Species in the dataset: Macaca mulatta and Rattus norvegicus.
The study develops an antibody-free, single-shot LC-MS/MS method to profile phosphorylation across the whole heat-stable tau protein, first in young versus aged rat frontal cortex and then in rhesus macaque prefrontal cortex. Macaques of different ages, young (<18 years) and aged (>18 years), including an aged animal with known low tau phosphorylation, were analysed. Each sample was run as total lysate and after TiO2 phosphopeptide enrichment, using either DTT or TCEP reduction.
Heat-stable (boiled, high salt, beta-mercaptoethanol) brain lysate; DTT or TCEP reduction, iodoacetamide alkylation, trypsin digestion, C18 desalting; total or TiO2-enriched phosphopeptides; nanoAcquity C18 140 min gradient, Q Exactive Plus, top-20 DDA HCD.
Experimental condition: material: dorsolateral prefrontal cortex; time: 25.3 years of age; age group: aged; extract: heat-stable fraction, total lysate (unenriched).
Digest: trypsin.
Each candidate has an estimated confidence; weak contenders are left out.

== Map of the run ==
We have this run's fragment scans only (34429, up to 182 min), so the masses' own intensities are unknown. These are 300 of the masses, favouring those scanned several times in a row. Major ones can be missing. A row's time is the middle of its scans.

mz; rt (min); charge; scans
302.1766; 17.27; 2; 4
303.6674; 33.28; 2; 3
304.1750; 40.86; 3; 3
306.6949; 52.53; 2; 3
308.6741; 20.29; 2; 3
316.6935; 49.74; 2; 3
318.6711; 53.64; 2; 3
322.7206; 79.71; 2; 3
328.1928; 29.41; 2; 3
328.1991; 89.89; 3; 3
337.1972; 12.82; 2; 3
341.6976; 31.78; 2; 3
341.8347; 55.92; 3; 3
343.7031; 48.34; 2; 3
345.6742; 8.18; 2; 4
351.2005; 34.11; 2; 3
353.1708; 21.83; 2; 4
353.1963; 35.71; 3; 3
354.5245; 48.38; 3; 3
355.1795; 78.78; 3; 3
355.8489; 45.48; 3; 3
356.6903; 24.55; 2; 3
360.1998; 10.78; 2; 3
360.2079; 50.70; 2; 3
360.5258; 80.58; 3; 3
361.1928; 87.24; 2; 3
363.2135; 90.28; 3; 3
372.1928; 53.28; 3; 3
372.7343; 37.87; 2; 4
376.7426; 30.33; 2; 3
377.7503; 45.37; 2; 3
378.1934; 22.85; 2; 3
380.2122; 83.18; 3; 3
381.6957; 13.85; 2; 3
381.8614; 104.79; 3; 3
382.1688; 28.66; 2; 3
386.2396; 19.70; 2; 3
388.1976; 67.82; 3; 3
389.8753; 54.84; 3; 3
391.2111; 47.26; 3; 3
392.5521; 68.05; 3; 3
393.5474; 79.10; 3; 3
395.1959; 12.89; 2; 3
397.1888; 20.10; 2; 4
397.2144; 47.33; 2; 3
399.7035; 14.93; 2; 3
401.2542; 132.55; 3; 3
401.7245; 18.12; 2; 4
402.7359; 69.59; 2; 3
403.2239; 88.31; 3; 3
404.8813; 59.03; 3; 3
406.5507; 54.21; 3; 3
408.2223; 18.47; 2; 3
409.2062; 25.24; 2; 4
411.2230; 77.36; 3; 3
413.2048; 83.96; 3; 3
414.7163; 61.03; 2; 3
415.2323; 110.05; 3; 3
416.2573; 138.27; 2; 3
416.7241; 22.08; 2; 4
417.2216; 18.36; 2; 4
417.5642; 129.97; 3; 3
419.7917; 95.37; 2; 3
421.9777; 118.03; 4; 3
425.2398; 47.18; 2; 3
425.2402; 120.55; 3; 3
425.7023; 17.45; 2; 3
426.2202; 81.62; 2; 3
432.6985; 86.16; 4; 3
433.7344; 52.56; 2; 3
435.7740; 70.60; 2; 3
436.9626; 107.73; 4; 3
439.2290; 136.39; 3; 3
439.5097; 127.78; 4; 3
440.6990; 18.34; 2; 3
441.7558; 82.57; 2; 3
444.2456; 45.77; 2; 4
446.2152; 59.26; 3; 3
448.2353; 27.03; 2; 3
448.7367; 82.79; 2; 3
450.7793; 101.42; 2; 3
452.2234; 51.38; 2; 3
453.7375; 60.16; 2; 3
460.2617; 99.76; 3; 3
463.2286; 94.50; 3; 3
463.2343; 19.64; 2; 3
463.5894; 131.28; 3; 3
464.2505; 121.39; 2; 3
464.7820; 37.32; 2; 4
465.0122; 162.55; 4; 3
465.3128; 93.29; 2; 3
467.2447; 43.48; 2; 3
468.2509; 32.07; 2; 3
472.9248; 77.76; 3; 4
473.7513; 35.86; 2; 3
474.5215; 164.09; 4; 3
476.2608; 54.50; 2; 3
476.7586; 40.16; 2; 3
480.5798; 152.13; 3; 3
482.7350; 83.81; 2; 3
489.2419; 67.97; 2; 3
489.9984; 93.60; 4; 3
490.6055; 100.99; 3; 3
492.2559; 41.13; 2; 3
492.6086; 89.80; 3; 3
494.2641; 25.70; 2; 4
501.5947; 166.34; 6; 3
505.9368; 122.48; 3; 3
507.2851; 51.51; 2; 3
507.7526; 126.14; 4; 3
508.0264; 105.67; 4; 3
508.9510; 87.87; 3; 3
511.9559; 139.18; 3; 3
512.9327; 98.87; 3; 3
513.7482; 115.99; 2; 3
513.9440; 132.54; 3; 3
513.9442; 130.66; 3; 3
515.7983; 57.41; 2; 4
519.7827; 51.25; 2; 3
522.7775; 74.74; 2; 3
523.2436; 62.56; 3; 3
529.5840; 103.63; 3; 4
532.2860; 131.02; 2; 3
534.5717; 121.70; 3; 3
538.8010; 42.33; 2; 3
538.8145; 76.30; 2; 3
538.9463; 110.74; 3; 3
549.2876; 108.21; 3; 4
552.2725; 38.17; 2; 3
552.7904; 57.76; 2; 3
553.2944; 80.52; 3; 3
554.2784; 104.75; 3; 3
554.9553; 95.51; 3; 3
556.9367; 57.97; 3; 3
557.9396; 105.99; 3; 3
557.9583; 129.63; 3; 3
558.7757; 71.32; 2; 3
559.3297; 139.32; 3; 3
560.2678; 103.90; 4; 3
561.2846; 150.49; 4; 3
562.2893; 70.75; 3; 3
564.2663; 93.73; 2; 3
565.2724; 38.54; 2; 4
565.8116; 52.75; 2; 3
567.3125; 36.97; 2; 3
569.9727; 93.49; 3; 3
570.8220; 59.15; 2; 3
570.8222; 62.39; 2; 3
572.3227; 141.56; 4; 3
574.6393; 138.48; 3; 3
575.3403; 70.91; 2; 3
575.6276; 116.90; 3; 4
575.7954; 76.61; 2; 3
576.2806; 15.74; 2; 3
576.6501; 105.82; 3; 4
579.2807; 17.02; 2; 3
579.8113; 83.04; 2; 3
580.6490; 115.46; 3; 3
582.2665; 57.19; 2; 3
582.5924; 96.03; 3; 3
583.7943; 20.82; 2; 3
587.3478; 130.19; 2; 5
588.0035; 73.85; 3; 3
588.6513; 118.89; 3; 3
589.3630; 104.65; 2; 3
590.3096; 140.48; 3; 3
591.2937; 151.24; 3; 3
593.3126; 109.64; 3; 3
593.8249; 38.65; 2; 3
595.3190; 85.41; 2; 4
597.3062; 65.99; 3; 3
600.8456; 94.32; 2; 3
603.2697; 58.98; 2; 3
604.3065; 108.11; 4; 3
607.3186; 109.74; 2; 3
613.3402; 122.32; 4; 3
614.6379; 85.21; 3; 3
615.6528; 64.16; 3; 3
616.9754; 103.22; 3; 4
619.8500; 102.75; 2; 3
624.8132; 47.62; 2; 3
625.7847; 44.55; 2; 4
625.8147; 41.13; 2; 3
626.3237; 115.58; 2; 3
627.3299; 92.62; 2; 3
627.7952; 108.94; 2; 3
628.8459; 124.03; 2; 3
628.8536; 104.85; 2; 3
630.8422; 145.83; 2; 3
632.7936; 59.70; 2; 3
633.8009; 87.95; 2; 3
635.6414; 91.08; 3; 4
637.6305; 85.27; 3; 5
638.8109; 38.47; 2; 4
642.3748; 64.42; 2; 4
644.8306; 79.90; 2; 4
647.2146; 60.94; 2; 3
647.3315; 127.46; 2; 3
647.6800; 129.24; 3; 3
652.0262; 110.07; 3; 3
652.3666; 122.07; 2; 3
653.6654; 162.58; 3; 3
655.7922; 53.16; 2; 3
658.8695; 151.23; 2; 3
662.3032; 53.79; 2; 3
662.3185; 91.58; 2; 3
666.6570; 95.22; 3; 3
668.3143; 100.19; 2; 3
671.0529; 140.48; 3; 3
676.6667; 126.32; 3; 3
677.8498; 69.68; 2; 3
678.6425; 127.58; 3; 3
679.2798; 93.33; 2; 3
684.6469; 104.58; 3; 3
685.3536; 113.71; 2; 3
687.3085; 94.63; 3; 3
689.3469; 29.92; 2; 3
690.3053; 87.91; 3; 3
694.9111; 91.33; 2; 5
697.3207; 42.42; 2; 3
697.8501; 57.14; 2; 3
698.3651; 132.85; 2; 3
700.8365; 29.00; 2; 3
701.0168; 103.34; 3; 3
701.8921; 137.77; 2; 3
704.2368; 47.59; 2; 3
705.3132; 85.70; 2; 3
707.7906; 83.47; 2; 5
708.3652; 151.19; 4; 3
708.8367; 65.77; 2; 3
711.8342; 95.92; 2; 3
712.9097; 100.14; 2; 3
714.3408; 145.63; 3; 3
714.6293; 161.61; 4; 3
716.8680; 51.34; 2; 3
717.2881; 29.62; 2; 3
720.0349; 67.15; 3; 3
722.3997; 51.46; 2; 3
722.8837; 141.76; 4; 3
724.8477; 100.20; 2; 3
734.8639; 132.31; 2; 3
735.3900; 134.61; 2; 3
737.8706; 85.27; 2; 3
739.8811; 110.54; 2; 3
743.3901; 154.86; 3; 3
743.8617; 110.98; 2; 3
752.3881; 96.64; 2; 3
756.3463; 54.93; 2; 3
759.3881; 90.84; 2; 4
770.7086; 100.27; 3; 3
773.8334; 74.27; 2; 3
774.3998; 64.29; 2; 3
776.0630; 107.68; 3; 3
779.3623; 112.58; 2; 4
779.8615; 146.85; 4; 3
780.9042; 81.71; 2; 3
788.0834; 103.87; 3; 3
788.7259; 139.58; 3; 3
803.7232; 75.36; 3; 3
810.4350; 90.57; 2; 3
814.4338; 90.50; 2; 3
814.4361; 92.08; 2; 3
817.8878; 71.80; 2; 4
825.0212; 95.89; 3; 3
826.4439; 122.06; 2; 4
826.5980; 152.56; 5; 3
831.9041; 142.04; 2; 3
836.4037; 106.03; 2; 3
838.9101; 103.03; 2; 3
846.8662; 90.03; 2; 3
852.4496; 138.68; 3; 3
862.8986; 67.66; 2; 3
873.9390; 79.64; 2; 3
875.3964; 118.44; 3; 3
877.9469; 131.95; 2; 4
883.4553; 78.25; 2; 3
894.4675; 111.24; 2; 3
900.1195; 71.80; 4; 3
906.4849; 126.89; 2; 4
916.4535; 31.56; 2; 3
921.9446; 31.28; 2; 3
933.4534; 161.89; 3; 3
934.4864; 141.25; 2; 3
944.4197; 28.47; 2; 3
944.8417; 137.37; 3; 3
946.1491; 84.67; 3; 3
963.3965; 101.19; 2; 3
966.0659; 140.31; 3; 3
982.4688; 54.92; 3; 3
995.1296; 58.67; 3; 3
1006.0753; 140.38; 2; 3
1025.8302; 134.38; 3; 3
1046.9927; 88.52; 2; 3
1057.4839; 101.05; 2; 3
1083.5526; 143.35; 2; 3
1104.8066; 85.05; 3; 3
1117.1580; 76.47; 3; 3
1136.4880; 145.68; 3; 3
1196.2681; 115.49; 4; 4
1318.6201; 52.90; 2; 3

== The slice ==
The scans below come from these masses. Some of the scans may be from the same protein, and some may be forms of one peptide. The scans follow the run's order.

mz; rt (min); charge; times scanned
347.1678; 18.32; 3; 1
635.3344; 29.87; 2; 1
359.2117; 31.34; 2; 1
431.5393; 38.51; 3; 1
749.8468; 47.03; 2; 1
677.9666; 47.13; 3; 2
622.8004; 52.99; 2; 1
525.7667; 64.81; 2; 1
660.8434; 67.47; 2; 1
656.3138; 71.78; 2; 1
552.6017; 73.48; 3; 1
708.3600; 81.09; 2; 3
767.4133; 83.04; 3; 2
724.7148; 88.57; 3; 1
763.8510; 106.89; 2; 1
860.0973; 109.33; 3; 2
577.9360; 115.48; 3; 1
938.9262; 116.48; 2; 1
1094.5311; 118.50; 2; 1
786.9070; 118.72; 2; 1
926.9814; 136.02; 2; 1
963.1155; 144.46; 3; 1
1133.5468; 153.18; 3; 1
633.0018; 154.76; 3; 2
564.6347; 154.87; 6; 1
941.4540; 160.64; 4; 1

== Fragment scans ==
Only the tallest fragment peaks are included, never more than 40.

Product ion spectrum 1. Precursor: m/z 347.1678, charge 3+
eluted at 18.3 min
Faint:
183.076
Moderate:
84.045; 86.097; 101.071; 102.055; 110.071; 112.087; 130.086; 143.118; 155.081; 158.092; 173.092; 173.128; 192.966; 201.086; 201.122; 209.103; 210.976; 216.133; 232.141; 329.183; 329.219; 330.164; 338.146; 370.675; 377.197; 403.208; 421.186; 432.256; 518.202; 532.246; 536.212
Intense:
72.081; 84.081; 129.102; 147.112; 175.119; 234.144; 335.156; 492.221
Possible identities: {"EAVAHENNR": "almost certain"}
Marked peaks: immonium V at 72.08, immonium E-H2O at 84.05, a1 at 102.06, immonium H at 110.07, immonium R-NH3 at 112.09, y1-NH3 at 158.09, a2 at 173.09, y1 at 175.12, b2-H2O at 183.08, b2 at 201.09, y5 2+ at 335.16, int(AHE) at 338.15, y6 2+ at 370.68, y3 at 403.21, y4 at 532.25

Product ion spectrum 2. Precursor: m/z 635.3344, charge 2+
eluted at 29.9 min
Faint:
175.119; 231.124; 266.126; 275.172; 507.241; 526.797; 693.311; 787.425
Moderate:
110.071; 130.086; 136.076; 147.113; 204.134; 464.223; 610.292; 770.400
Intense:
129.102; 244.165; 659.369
Possible identities: none found

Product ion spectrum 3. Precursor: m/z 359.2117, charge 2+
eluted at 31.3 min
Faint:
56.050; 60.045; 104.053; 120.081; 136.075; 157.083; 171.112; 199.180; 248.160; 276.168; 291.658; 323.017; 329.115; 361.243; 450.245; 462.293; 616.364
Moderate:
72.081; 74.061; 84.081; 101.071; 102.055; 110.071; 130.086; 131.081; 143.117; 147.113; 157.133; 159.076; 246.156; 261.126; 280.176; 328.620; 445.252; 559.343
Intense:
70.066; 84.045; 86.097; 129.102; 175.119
Possible identities: {"TGPTLTK": "almost certain"}
Marked peaks: immonium P at 70.07, a1 at 74.06, immonium K-NH3 at 84.08, immonium L/I at 86.10, y1-H2O at 129.10, y1-NH3 at 130.09, a2 at 131.08, y1 at 147.11, b2 at 159.08, y2 at 248.16, y5 2+ at 280.18, y3 at 361.24, y4 at 462.29, y5 at 559.34, y6 at 616.36

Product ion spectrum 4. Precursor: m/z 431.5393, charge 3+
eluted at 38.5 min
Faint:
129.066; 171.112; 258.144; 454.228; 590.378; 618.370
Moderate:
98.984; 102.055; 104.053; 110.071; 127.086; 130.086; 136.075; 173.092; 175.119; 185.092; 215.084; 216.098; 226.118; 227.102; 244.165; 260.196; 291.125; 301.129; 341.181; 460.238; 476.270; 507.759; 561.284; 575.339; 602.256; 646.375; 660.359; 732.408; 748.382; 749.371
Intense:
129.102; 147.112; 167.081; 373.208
Possible identities: {"EMEDKVTSPEK": "almost certain"}
Marked peaks: a1 at 102.06, immonium M at 104.05, y1-H2O at 129.10, y1-NH3 at 130.09, y1 at 147.11, y2-H2O at 258.14, y3 at 373.21, y4 at 460.24, y9-H2O 2+ at 507.76, y5 at 561.28, y6 at 660.36

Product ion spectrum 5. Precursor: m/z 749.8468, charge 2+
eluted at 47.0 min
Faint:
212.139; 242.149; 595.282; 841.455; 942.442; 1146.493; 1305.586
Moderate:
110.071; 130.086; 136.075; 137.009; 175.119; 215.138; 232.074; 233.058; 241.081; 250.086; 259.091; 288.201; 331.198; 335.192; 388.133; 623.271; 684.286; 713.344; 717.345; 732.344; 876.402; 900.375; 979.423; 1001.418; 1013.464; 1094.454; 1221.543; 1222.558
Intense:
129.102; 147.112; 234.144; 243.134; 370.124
Possible identities: {"LEENHYNTYTSK": "almost certain"}
Marked peaks: immonium H at 110.07, y1-H2O at 129.10, y1-NH3 at 130.09, immonium Y at 136.08, y1 at 147.11, a2 at 215.14, y2 at 234.14, int(EE-H2O) at 241.08, b2 at 243.13, int(EE) at 259.09, y3 at 335.19, a5 at 595.28, b5 at 623.27, y11-H2O 2+ at 684.29, y6 at 713.34, y7 at 876.40, b7 at 900.38, b8 at 1001.42, y8 at 1013.46, b9-H2O at 1146.49

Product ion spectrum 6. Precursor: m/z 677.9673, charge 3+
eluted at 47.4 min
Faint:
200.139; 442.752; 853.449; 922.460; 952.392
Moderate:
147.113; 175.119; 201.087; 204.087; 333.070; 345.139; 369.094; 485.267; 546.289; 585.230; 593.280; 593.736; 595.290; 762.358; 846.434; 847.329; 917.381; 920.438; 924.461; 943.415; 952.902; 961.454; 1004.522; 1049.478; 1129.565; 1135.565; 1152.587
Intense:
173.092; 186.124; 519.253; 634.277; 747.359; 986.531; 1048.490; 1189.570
Possible identities: {"KASDDSNEHSDVIDSQER": "almost certain"}
Marked peaks: y1 at 175.12, b2 at 200.14, int(SQE) at 345.14, y4 at 519.25, b11-NH3 2+ at 585.23, y10 2+ at 593.28, b11 2+ at 593.74, y5 at 634.28, y6 at 747.36, y7 at 846.43, b8 at 847.33, y17 2+ at 952.39, y8 at 961.45, y9 at 1048.49

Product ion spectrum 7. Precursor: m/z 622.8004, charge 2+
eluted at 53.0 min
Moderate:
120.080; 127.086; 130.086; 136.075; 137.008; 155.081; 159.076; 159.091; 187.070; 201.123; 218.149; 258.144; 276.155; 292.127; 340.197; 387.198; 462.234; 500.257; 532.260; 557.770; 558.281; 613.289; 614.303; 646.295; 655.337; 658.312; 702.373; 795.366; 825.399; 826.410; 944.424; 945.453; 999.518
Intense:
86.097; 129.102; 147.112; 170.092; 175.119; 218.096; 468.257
Possible identities: {"NMPNKQPESSL": "about even"}
Marked peaks: immonium L/I at 86.10, y2-H2O at 201.12, a2 at 218.10, int(PNK) at 340.20, int(PNKQ) at 468.26, y9 2+ at 500.26, y5 at 532.26, y9 at 999.52

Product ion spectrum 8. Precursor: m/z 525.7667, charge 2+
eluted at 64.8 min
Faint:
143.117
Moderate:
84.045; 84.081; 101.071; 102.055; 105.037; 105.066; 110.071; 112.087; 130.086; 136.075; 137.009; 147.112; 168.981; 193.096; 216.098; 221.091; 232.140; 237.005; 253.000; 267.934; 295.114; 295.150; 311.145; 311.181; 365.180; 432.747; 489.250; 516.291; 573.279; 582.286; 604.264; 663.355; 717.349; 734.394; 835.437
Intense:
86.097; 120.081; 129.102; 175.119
Possible identities: {"SQTAFGNIGR": "highly likely"}
Marked peaks: immonium Q-NH3 at 84.05, immonium L/I at 86.10, immonium Q at 101.07, immonium R-NH3 at 112.09, immonium F at 120.08, y1 at 175.12, b2 at 216.10, y2 at 232.14, y5 at 516.29, y6 at 663.36, y7 at 734.39, y8 at 835.44

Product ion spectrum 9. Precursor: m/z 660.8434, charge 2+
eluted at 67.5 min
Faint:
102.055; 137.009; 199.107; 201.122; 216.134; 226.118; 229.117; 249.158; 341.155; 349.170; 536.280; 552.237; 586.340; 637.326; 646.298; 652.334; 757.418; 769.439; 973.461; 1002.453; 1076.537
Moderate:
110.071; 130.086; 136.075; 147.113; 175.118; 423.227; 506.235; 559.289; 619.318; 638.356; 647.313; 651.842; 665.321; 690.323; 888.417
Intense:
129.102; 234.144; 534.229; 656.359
Possible identities: {"EPSTHIPPLDSK": "highly likely"}
Marked peaks: a1 at 102.06, immonium H at 110.07, y1-H2O at 129.10, y1-NH3 at 130.09, y1 at 147.11, a2 at 199.11, int(LD-CO) at 201.12, y2-H2O at 216.13, int(LD) at 229.12, y2 at 234.14, y3 at 349.17, b5-H2O at 534.23, int(PSTHI) at 536.28, b5 at 552.24, a6 at 637.33, y6-H2O at 638.36, b6-H2O at 647.31, precursor-H2O 2+ at 651.84, precursor-NH3 2+ at 652.33, y6 at 656.36, b6 at 665.32, y7 at 769.44

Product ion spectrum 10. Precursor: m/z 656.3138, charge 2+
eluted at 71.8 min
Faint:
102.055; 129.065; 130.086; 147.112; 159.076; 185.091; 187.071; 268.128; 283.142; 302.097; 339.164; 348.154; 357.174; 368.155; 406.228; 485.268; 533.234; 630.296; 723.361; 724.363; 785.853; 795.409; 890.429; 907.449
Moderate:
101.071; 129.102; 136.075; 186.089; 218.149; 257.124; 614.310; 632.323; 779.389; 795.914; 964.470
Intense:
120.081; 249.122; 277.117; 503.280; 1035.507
Possible identities: {"FEAGQFEPSTAK": "almost certain"}
Marked peaks: immonium Q at 101.07, immonium E at 102.06, immonium F at 120.08, int(AG) at 129.07, y1-H2O at 129.10, y1-NH3 at 130.09, y1 at 147.11, int(PS) at 185.09, y2 at 218.15, a2 at 249.12, int(AGQ) at 257.12, b2 at 277.12, b3 at 348.15, int(PSTA) at 357.17, y4 at 406.23, y5-H2O at 485.27, y5 at 503.28, b5 at 533.23, y6-H2O at 614.31, y6 at 632.32, y7 at 779.39, y8-NH3 at 890.43, y8 at 907.45, y9 at 964.47, y10 at 1035.51

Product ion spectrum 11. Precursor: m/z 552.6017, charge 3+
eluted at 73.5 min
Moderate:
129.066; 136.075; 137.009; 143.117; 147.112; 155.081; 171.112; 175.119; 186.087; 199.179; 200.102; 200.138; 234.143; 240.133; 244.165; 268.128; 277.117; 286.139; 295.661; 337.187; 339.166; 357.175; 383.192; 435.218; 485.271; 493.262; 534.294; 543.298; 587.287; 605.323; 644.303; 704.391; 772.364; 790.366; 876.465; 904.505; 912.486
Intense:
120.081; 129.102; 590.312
Possible identities: {"EKFEAGQFEPSTAKS": "highly likely"}
Marked peaks: immonium F at 120.08, y2 at 234.14, b2-H2O at 240.13, int(PST-H2O) at 268.13, int(PST) at 286.14, y6 2+ at 295.66, int(PSTA) at 357.18, int(PSTAK) at 485.27, y5 at 493.26, b5-H2O at 587.29, y6 at 590.31, b6-H2O at 644.30, b7-H2O at 772.36, b7 at 790.37

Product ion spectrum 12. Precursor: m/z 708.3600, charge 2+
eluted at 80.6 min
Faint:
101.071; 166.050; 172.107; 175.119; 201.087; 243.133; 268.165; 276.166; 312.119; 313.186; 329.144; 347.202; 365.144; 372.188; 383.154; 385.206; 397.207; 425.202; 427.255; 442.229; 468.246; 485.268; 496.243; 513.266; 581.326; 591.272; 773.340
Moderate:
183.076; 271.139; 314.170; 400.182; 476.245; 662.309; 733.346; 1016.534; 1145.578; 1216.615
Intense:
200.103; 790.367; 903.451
Possible identities: {"AQAELLGAADEATR": "almost certain"}
Marked peaks: immonium Q at 101.07, a2 at 172.11, y1 at 175.12, b2-NH3 at 183.08, b2 at 200.10, int(AE) at 201.09, int(EL) at 243.13, b3 at 271.14, y2 at 276.17, int(LGAA) at 313.19, int(AEL) at 314.17, int(QAE) at 329.14, y3 at 347.20, a4 at 372.19, b4-NH3 at 383.15, b4 at 400.18, int(AELL) at 427.26, int(QAEL) at 442.23, y4 at 476.25, a5 at 485.27, b5-NH3 at 496.24, b5 at 513.27, y5 at 591.27, y6 at 662.31, y7 at 733.35, y8-NH3 at 773.34, y8 at 790.37, y9 at 903.45, y10 at 1016.53, y11 at 1145.58, y12 at 1216.62

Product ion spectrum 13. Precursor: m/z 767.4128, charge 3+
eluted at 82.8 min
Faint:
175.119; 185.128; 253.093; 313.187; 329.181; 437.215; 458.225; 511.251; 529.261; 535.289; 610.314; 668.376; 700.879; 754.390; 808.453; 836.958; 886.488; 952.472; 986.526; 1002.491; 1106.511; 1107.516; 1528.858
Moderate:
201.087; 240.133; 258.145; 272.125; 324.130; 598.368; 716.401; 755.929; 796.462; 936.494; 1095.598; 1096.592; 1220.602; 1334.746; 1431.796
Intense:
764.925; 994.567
Possible identities: {"GSLAEAVGSPPPAATPTPTPPTRK": "almost certain"}
Marked peaks: int(LA) at 185.13, int(AE) at 201.09, b3-H2O at 240.13, b3 at 258.15, int(AEA) at 272.13, b4 at 329.18, b5 at 458.23, b6-H2O at 511.25, b6 at 529.26, int(PPPAAT) at 535.29, y5 at 598.37, b7-H2O at 610.31, y14 2+ at 716.40, y15-H2O 2+ at 755.93, y15 2+ at 764.93, y7 at 796.46, y16 2+ at 808.45, y17 2+ at 836.96, y18 2+ at 886.49, y20 2+ at 986.53, y9 at 994.57, y13 at 1334.75, y14 at 1431.80, y15 at 1528.86

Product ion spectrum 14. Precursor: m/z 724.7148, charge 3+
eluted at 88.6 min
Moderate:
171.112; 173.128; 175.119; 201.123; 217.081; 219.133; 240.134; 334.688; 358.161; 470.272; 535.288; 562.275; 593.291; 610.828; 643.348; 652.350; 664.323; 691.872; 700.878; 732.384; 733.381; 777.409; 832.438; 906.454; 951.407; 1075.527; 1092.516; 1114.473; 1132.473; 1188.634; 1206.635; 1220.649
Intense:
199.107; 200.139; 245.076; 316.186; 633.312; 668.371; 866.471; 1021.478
Against scan 13, the neutral mass is about 128.09 Da lighter. Shifted by that mass, divided by the ion's charge: scan 13's y5 to 470.27 (y4 here), y7 to 668.37 (y6 here), y9 to 866.47 (y8 here), y13 to 1206.64 (y12 here), y14 2+ to 652.35 (y13 2+ here).
Possible identities: {"GSLAEAVGSPPPAATPTPTPPTR": "highly likely"}
Marked peaks: y1 at 175.12, b3-H2O at 240.13, y6 2+ at 334.69, y4 at 470.27, int(PPPAAT) at 535.29, y13-H2O 2+ at 643.35, y13 2+ at 652.35, y6 at 668.37, y14-H2O 2+ at 691.87, y14 2+ at 700.88, y8 at 866.47, y12-H2O at 1188.63, y12 at 1206.64

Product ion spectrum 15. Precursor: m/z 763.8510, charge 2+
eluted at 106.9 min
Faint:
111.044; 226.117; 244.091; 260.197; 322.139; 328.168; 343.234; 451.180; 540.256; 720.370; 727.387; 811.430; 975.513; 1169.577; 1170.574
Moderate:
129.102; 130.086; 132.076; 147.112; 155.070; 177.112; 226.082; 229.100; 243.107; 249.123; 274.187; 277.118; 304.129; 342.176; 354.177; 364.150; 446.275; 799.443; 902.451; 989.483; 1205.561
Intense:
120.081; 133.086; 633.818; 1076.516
Possible identities: {"SSFESSCPQQWIK": "almost certain"}
Marked peaks: immonium F at 120.08, y1-H2O at 129.10, y1-NH3 at 130.09, y1 at 147.11, int(PQ) at 226.12, int(FE-CO) at 249.12, y2 at 260.20, int(FE) at 277.12, b3-H2O at 304.13, b3 at 322.14, int(PQQ) at 354.18, int(SFE) at 364.15, y3 at 446.28, b4 at 451.18, int(PQQW) at 540.26, y6 at 799.44, y7 at 902.45, y8 at 989.48, y9 at 1076.52, y10 at 1205.56

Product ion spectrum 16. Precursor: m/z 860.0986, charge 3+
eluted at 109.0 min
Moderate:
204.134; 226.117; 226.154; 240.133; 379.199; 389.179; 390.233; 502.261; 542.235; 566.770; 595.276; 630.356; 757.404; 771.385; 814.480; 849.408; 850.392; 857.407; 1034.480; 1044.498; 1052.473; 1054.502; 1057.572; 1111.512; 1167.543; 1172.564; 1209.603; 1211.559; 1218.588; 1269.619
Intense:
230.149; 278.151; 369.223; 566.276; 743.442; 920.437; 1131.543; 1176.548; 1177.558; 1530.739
Possible identities: {"KPYQLIAQDNETEKPIDSETKM": "almost certain"}
Marked peaks: b2 at 226.15, y2 at 278.15, y3 at 379.20, int(PYQ) at 389.18, int(PYQL) at 502.26, y5 at 595.28, b5 at 630.36, b6 at 743.44, b7 at 814.48, y8 at 920.44, b9 at 1057.57, y10 at 1177.56, b13 at 1530.74

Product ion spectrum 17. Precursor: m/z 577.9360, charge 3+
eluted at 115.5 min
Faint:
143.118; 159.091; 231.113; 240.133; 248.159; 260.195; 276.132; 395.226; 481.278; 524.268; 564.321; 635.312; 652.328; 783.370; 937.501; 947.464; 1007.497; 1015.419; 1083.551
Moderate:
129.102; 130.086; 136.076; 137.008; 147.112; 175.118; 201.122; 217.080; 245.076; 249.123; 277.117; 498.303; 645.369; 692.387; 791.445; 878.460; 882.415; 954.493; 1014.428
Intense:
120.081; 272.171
Possible identities: {"DEQFEEYVQNFKR": "almost certain"}
Marked peaks: immonium F at 120.08, immonium Y at 136.08, y1 at 175.12, a2 at 217.08, b2 at 245.08, y4 at 564.32, y5 at 692.39, y6 at 791.45, y8 at 1083.55

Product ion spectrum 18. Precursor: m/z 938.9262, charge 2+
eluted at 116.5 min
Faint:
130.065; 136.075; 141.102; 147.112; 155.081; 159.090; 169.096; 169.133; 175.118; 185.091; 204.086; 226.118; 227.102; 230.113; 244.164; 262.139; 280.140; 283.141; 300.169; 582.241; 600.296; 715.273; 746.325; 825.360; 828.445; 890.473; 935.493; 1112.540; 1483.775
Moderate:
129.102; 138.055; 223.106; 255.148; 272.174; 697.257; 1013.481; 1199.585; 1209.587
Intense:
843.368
Possible identities: unidentified

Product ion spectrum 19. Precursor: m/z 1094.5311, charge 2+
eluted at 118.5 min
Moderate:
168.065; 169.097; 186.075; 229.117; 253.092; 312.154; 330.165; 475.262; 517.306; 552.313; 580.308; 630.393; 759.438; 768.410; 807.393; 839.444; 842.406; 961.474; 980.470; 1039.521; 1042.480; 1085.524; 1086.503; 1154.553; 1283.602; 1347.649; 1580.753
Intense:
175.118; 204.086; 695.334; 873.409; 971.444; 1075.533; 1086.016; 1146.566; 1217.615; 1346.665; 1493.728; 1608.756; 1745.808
Possible identities: {"VETLHDFEAANSDELTLQR": "almost certain"}
Marked peaks: y1 at 175.12, b2 at 229.12, int(HD) at 253.09, b3-H2O at 312.15, b3 at 330.17, y4 at 517.31, a5 at 552.31, b5 at 580.31, y5 at 630.39, b6 at 695.33, y6 at 759.44, b7 at 842.41, y15 2+ at 873.41, b8 at 971.44, y17 2+ at 980.47, b9 at 1042.48, y9 at 1075.53, precursor-H2O 2+ at 1085.52, precursor-NH3 2+ at 1086.02, y10 at 1146.57, y11 at 1217.62, y12 at 1346.67, y13 at 1493.73, y14 at 1608.76, y15 at 1745.81

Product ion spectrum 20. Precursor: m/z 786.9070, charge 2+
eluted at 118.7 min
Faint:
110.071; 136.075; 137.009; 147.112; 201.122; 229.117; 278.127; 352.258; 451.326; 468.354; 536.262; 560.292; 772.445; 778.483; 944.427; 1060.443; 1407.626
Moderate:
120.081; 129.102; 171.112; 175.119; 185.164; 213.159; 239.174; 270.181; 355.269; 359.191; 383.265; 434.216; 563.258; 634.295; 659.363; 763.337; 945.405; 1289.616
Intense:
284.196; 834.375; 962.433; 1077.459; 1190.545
Possible identities: {"LGLVLDQAEAEGVCR": "almost certain"}
Marked peaks: b2 at 171.11, y1 at 175.12, int(LV-CO) at 185.16, int(LD-CO) at 201.12, int(LV) at 213.16, int(LD) at 229.12, int(GLV) at 270.18, y2 at 278.13, b3 at 284.20, a4 at 355.27, b4 at 383.27, y4 at 434.22, y5 at 563.26, y6 at 634.30, y7 at 763.34, y8 at 834.38, y9-H2O at 944.43, y9-NH3 at 945.41, y9 at 962.43, y10 at 1077.46, y11 at 1190.55, y12 at 1289.62

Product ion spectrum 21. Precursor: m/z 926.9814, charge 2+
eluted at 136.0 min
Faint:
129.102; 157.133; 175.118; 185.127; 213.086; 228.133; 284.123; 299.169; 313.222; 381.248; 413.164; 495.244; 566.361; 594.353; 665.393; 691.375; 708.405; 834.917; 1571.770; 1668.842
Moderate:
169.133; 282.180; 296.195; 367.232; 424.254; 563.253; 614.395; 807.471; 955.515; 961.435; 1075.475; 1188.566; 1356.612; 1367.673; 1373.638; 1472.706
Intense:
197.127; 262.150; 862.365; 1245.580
Possible identities: {"AIPVVQGLNVPSDWDSR": "almost certain"}
Marked peaks: a2 at 157.13, int(PV-CO) at 169.13, y1 at 175.12, b2 at 185.13, int(PV) at 197.13, int(VQ) at 228.13, y2 at 262.15, b3 at 282.18, int(PVV) at 296.20, int(QGL) at 299.17, b4 at 381.25, int(PVVQ) at 424.25, y4 at 563.25, b7 at 665.39, y15 2+ at 834.92, y7 at 862.37, y8 at 961.44, y9 at 1075.48, y10 at 1188.57, y11 at 1245.58, y12-NH3 at 1356.61, y12 at 1373.64, y13 at 1472.71, y14 at 1571.77

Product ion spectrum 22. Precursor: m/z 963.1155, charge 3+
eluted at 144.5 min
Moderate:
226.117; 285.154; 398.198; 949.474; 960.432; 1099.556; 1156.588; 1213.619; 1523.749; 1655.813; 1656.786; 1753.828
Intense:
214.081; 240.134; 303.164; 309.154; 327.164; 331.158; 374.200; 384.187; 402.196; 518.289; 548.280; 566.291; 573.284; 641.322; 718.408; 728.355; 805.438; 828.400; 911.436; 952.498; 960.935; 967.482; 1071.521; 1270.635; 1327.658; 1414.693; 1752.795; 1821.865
Possible identities: unidentified

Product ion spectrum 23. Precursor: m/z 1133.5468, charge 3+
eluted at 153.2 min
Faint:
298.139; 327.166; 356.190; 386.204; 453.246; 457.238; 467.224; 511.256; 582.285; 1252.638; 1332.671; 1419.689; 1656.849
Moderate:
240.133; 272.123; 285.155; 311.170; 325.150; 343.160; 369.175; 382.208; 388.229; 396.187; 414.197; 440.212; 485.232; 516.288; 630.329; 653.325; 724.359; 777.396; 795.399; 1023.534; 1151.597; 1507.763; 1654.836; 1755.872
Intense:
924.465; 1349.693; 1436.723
Possible identities: {"AEAAAAPAAAAGPNQM(ox)SFTFASPTQVFFNGANVR": "highly likely", "AEAAAAPAAAAGP(ox)NQMSFTFASPTQVFFNGANVR": "less likely"}
Marked peaks (best match): int(AAP) at 240.13, b3 at 272.12, int(ANV) at 285.16, int(AAAP) at 311.17, b4-H2O at 325.15, int(PTQ) at 327.17, b4 at 343.16, int(PAAAA) at 382.21, a5 at 386.20, y3 at 388.23, b5-H2O at 396.19, b5 at 414.20, a6 at 457.24, b6-H2O at 467.22, b6 at 485.23, y5 at 516.29, b7 at 582.29, y6 at 630.33, b8 at 653.33, b9 at 724.36, y7 at 777.40, b10 at 795.40, y8 at 924.47, y9 at 1023.53, y10 at 1151.60, y11 at 1252.64, y12-NH3 at 1332.67, y12 at 1349.69, y13-NH3 at 1419.69, y13 at 1436.72, y14 at 1507.76, y15 at 1654.84, y16 at 1755.87

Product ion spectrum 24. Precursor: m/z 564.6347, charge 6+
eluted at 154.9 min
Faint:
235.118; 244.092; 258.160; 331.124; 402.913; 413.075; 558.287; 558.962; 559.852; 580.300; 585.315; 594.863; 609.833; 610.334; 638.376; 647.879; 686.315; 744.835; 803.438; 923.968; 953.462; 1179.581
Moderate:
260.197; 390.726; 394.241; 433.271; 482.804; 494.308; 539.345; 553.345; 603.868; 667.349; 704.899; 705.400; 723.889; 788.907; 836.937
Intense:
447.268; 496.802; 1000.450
Possible identities: {"RRPTPATLVLTSDQSSPEIDEDRIPNPHLK": "highly likely"}
Marked peaks: int(PH) at 235.12, int(DQ) at 244.09, y2 at 260.20, int(SDQ) at 331.12, b7 2+ at 390.73, b11 3+ at 402.91, b8 2+ at 447.27, y4 at 494.31, b9 2+ at 496.80, b10 2+ at 553.35, y14 3+ at 558.29, b11-H2O 2+ at 594.86, b11 2+ at 603.87, y10 2+ at 609.83, y10 2+ iso1 at 610.33, b12-H2O 2+ at 638.38, y11 2+ at 667.35, b13 2+ at 704.90, y6 at 705.40, y12 2+ at 723.89, b15-H2O 2+ at 803.44, y14 2+ at 836.94, y16 2+ at 923.97

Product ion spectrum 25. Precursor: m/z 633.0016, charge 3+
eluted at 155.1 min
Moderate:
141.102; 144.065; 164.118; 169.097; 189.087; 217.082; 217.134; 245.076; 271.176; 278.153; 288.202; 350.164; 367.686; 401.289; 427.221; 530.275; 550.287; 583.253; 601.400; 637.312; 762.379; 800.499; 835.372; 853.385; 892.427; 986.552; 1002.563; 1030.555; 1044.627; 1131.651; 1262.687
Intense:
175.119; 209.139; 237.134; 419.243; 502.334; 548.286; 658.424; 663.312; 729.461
Possible identities: {"DTPALHMSPFAAGVTLLR": "highly likely"}
Marked peaks: int(PA-CO) at 141.10, int(PA) at 169.10, y1 at 175.12, a2 at 189.09, b2 at 217.08, y2-NH3 at 271.18, y2 at 288.20, y3 at 401.29, int(PALH) at 419.24, y4 at 502.33, y5 at 601.40, int(PALHMS) at 637.31, y6 at 658.42, y7 at 729.46, y8 at 800.50, b8-H2O at 835.37, b8 at 853.39, y10 at 1044.63, y11 at 1131.65, y12 at 1262.69

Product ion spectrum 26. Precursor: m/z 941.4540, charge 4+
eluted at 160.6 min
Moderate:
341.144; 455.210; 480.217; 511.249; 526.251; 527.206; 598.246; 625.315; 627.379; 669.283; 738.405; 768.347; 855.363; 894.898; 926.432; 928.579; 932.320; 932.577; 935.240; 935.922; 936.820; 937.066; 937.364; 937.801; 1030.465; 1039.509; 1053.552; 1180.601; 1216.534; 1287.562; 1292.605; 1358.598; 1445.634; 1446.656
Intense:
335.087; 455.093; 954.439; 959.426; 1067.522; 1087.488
Possible identities: {"AEEPVEEAVIIPGADADAAVGTLVSAAEGAPGEEAEAEK": "highly likely"}
Marked peaks: int(PGAD) at 341.14, int(EEPV) at 455.21, y9 2+ at 480.22, b5 at 526.25, int(PGADAD) at 527.21, int(PVEEAV) at 625.32, b8 at 855.36, b9 at 954.44, y9 at 959.43, y10 at 1030.47, b10 at 1067.52, y11 at 1087.49, b11 at 1180.60, y12 at 1216.53, y13 at 1287.56, y14 at 1358.60, y15 at 1445.63

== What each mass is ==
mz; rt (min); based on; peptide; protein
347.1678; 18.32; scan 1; EAVAHENNR; NAPG
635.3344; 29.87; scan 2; unassigned; -
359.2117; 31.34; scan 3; TGPTLTK; MTIF3
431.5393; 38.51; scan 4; EMEDKVTSPEK; Arpp19
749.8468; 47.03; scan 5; LEENHYNTYTSK; FGF1
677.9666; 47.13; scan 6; KASDDSNEHSDVIDSQER; SPP1
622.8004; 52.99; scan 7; NMPNKQPESSL (uncertain); SLC30A1, if the peptide is right
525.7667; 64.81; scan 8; SQTAFGNIGR; MTIF3
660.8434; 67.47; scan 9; EPSTHIPPLDSK; Protein phosphatase 1 regulatory subunit 1A (A0A8J8XGA7)
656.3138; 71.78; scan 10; FEAGQFEPSTAK; Cytochrome c oxidase assembly factor 6 homolog (A0A8J8YG66)
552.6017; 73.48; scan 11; EKFEAGQFEPSTAKS; Cytochrome c oxidase assembly factor 6 homolog (A0A8J8YG66)
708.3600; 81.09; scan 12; AQAELLGAADEATR; STK11
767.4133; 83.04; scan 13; GSLAEAVGSPPPAATPTPTPPTRK; EPN1
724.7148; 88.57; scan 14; GSLAEAVGSPPPAATPTPTPPTR; EPN1
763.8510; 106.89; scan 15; SSFESSCPQQWIK; Cytochrome c oxidase assembly factor 6 homolog (A0A8J8YG66)
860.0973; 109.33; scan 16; KPYQLIAQDNETEKPIDSETKM; Amino acid transporter (A0A8J8YC68)
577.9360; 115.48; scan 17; DEQFEEYVQNFKR; AMPH
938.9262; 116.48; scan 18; unassigned; -
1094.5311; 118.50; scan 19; VETLHDFEAANSDELTLQR; AMPH
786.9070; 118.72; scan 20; LGLVLDQAEAEGVCR; CAPS
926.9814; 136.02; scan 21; AIPVVQGLNVPSDWDSR; SPP1
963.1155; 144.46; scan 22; unassigned; -
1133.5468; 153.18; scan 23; AEAAAAPAAAAGPNQM(ox)SFTFASPTQVFFNGANVR (site uncertain); STK11
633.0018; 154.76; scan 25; DTPALHMSPFAAGVTLLR; PPP1R17
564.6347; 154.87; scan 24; RRPTPATLVLTSDQSSPEIDEDRIPNPHLK; Protein phosphatase 1 regulatory subunit 1A (A0A8J8XGA7)
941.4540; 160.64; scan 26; AEEPVEEAVIIPGADADAAVGTLVSAAEGAPGEEAEAEK; AMPH

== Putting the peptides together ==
- Scans 3 and 8: 2 peptides of Translation initiation factor IF-3, mitochondrial (MTIF3, F7FGJ0). These scans cover residues 71-80 and 153-159 of its 278 residues.
- Scans 6 and 21: 2 peptides of Osteopontin isoform a (SPP1, F7F5M6). These scans cover residues 204-220 and 249-266 of its 314 residues.
- Scans 9 and 24: 2 peptides of Protein phosphatase 1 regulatory subunit 1A (EGK_03740, A0A8J8XGA7). These scans cover residues 32-61 and 155-166 of its 171 residues.
- Scans 10, 11 and 15: 3 peptides of Cytochrome c oxidase assembly factor 6 homolog (EGK_02123, A0A8J8YG66). These scans cover residues 114-126 and 139-153 of its 153 residues.
- Scans 12 and 23: 2 peptides of ATP synthase F(1) complex subunit delta, mitochondrial (STK11, F7ERL9). These scans cover residues 23-56 and 137-150 of its 168 residues.
- Scans 13 and 14: 2 peptides of Epsin 1 (EPN1, A0A1D5RGX9). These scans cover residues 532-555 of its 662 residues.
- Scans 17, 19 and 26: 3 peptides of Amphiphysin (AMPH, F7GZS4). These scans cover residues 36-48, 458-496 and 626-644 of its 694 residues.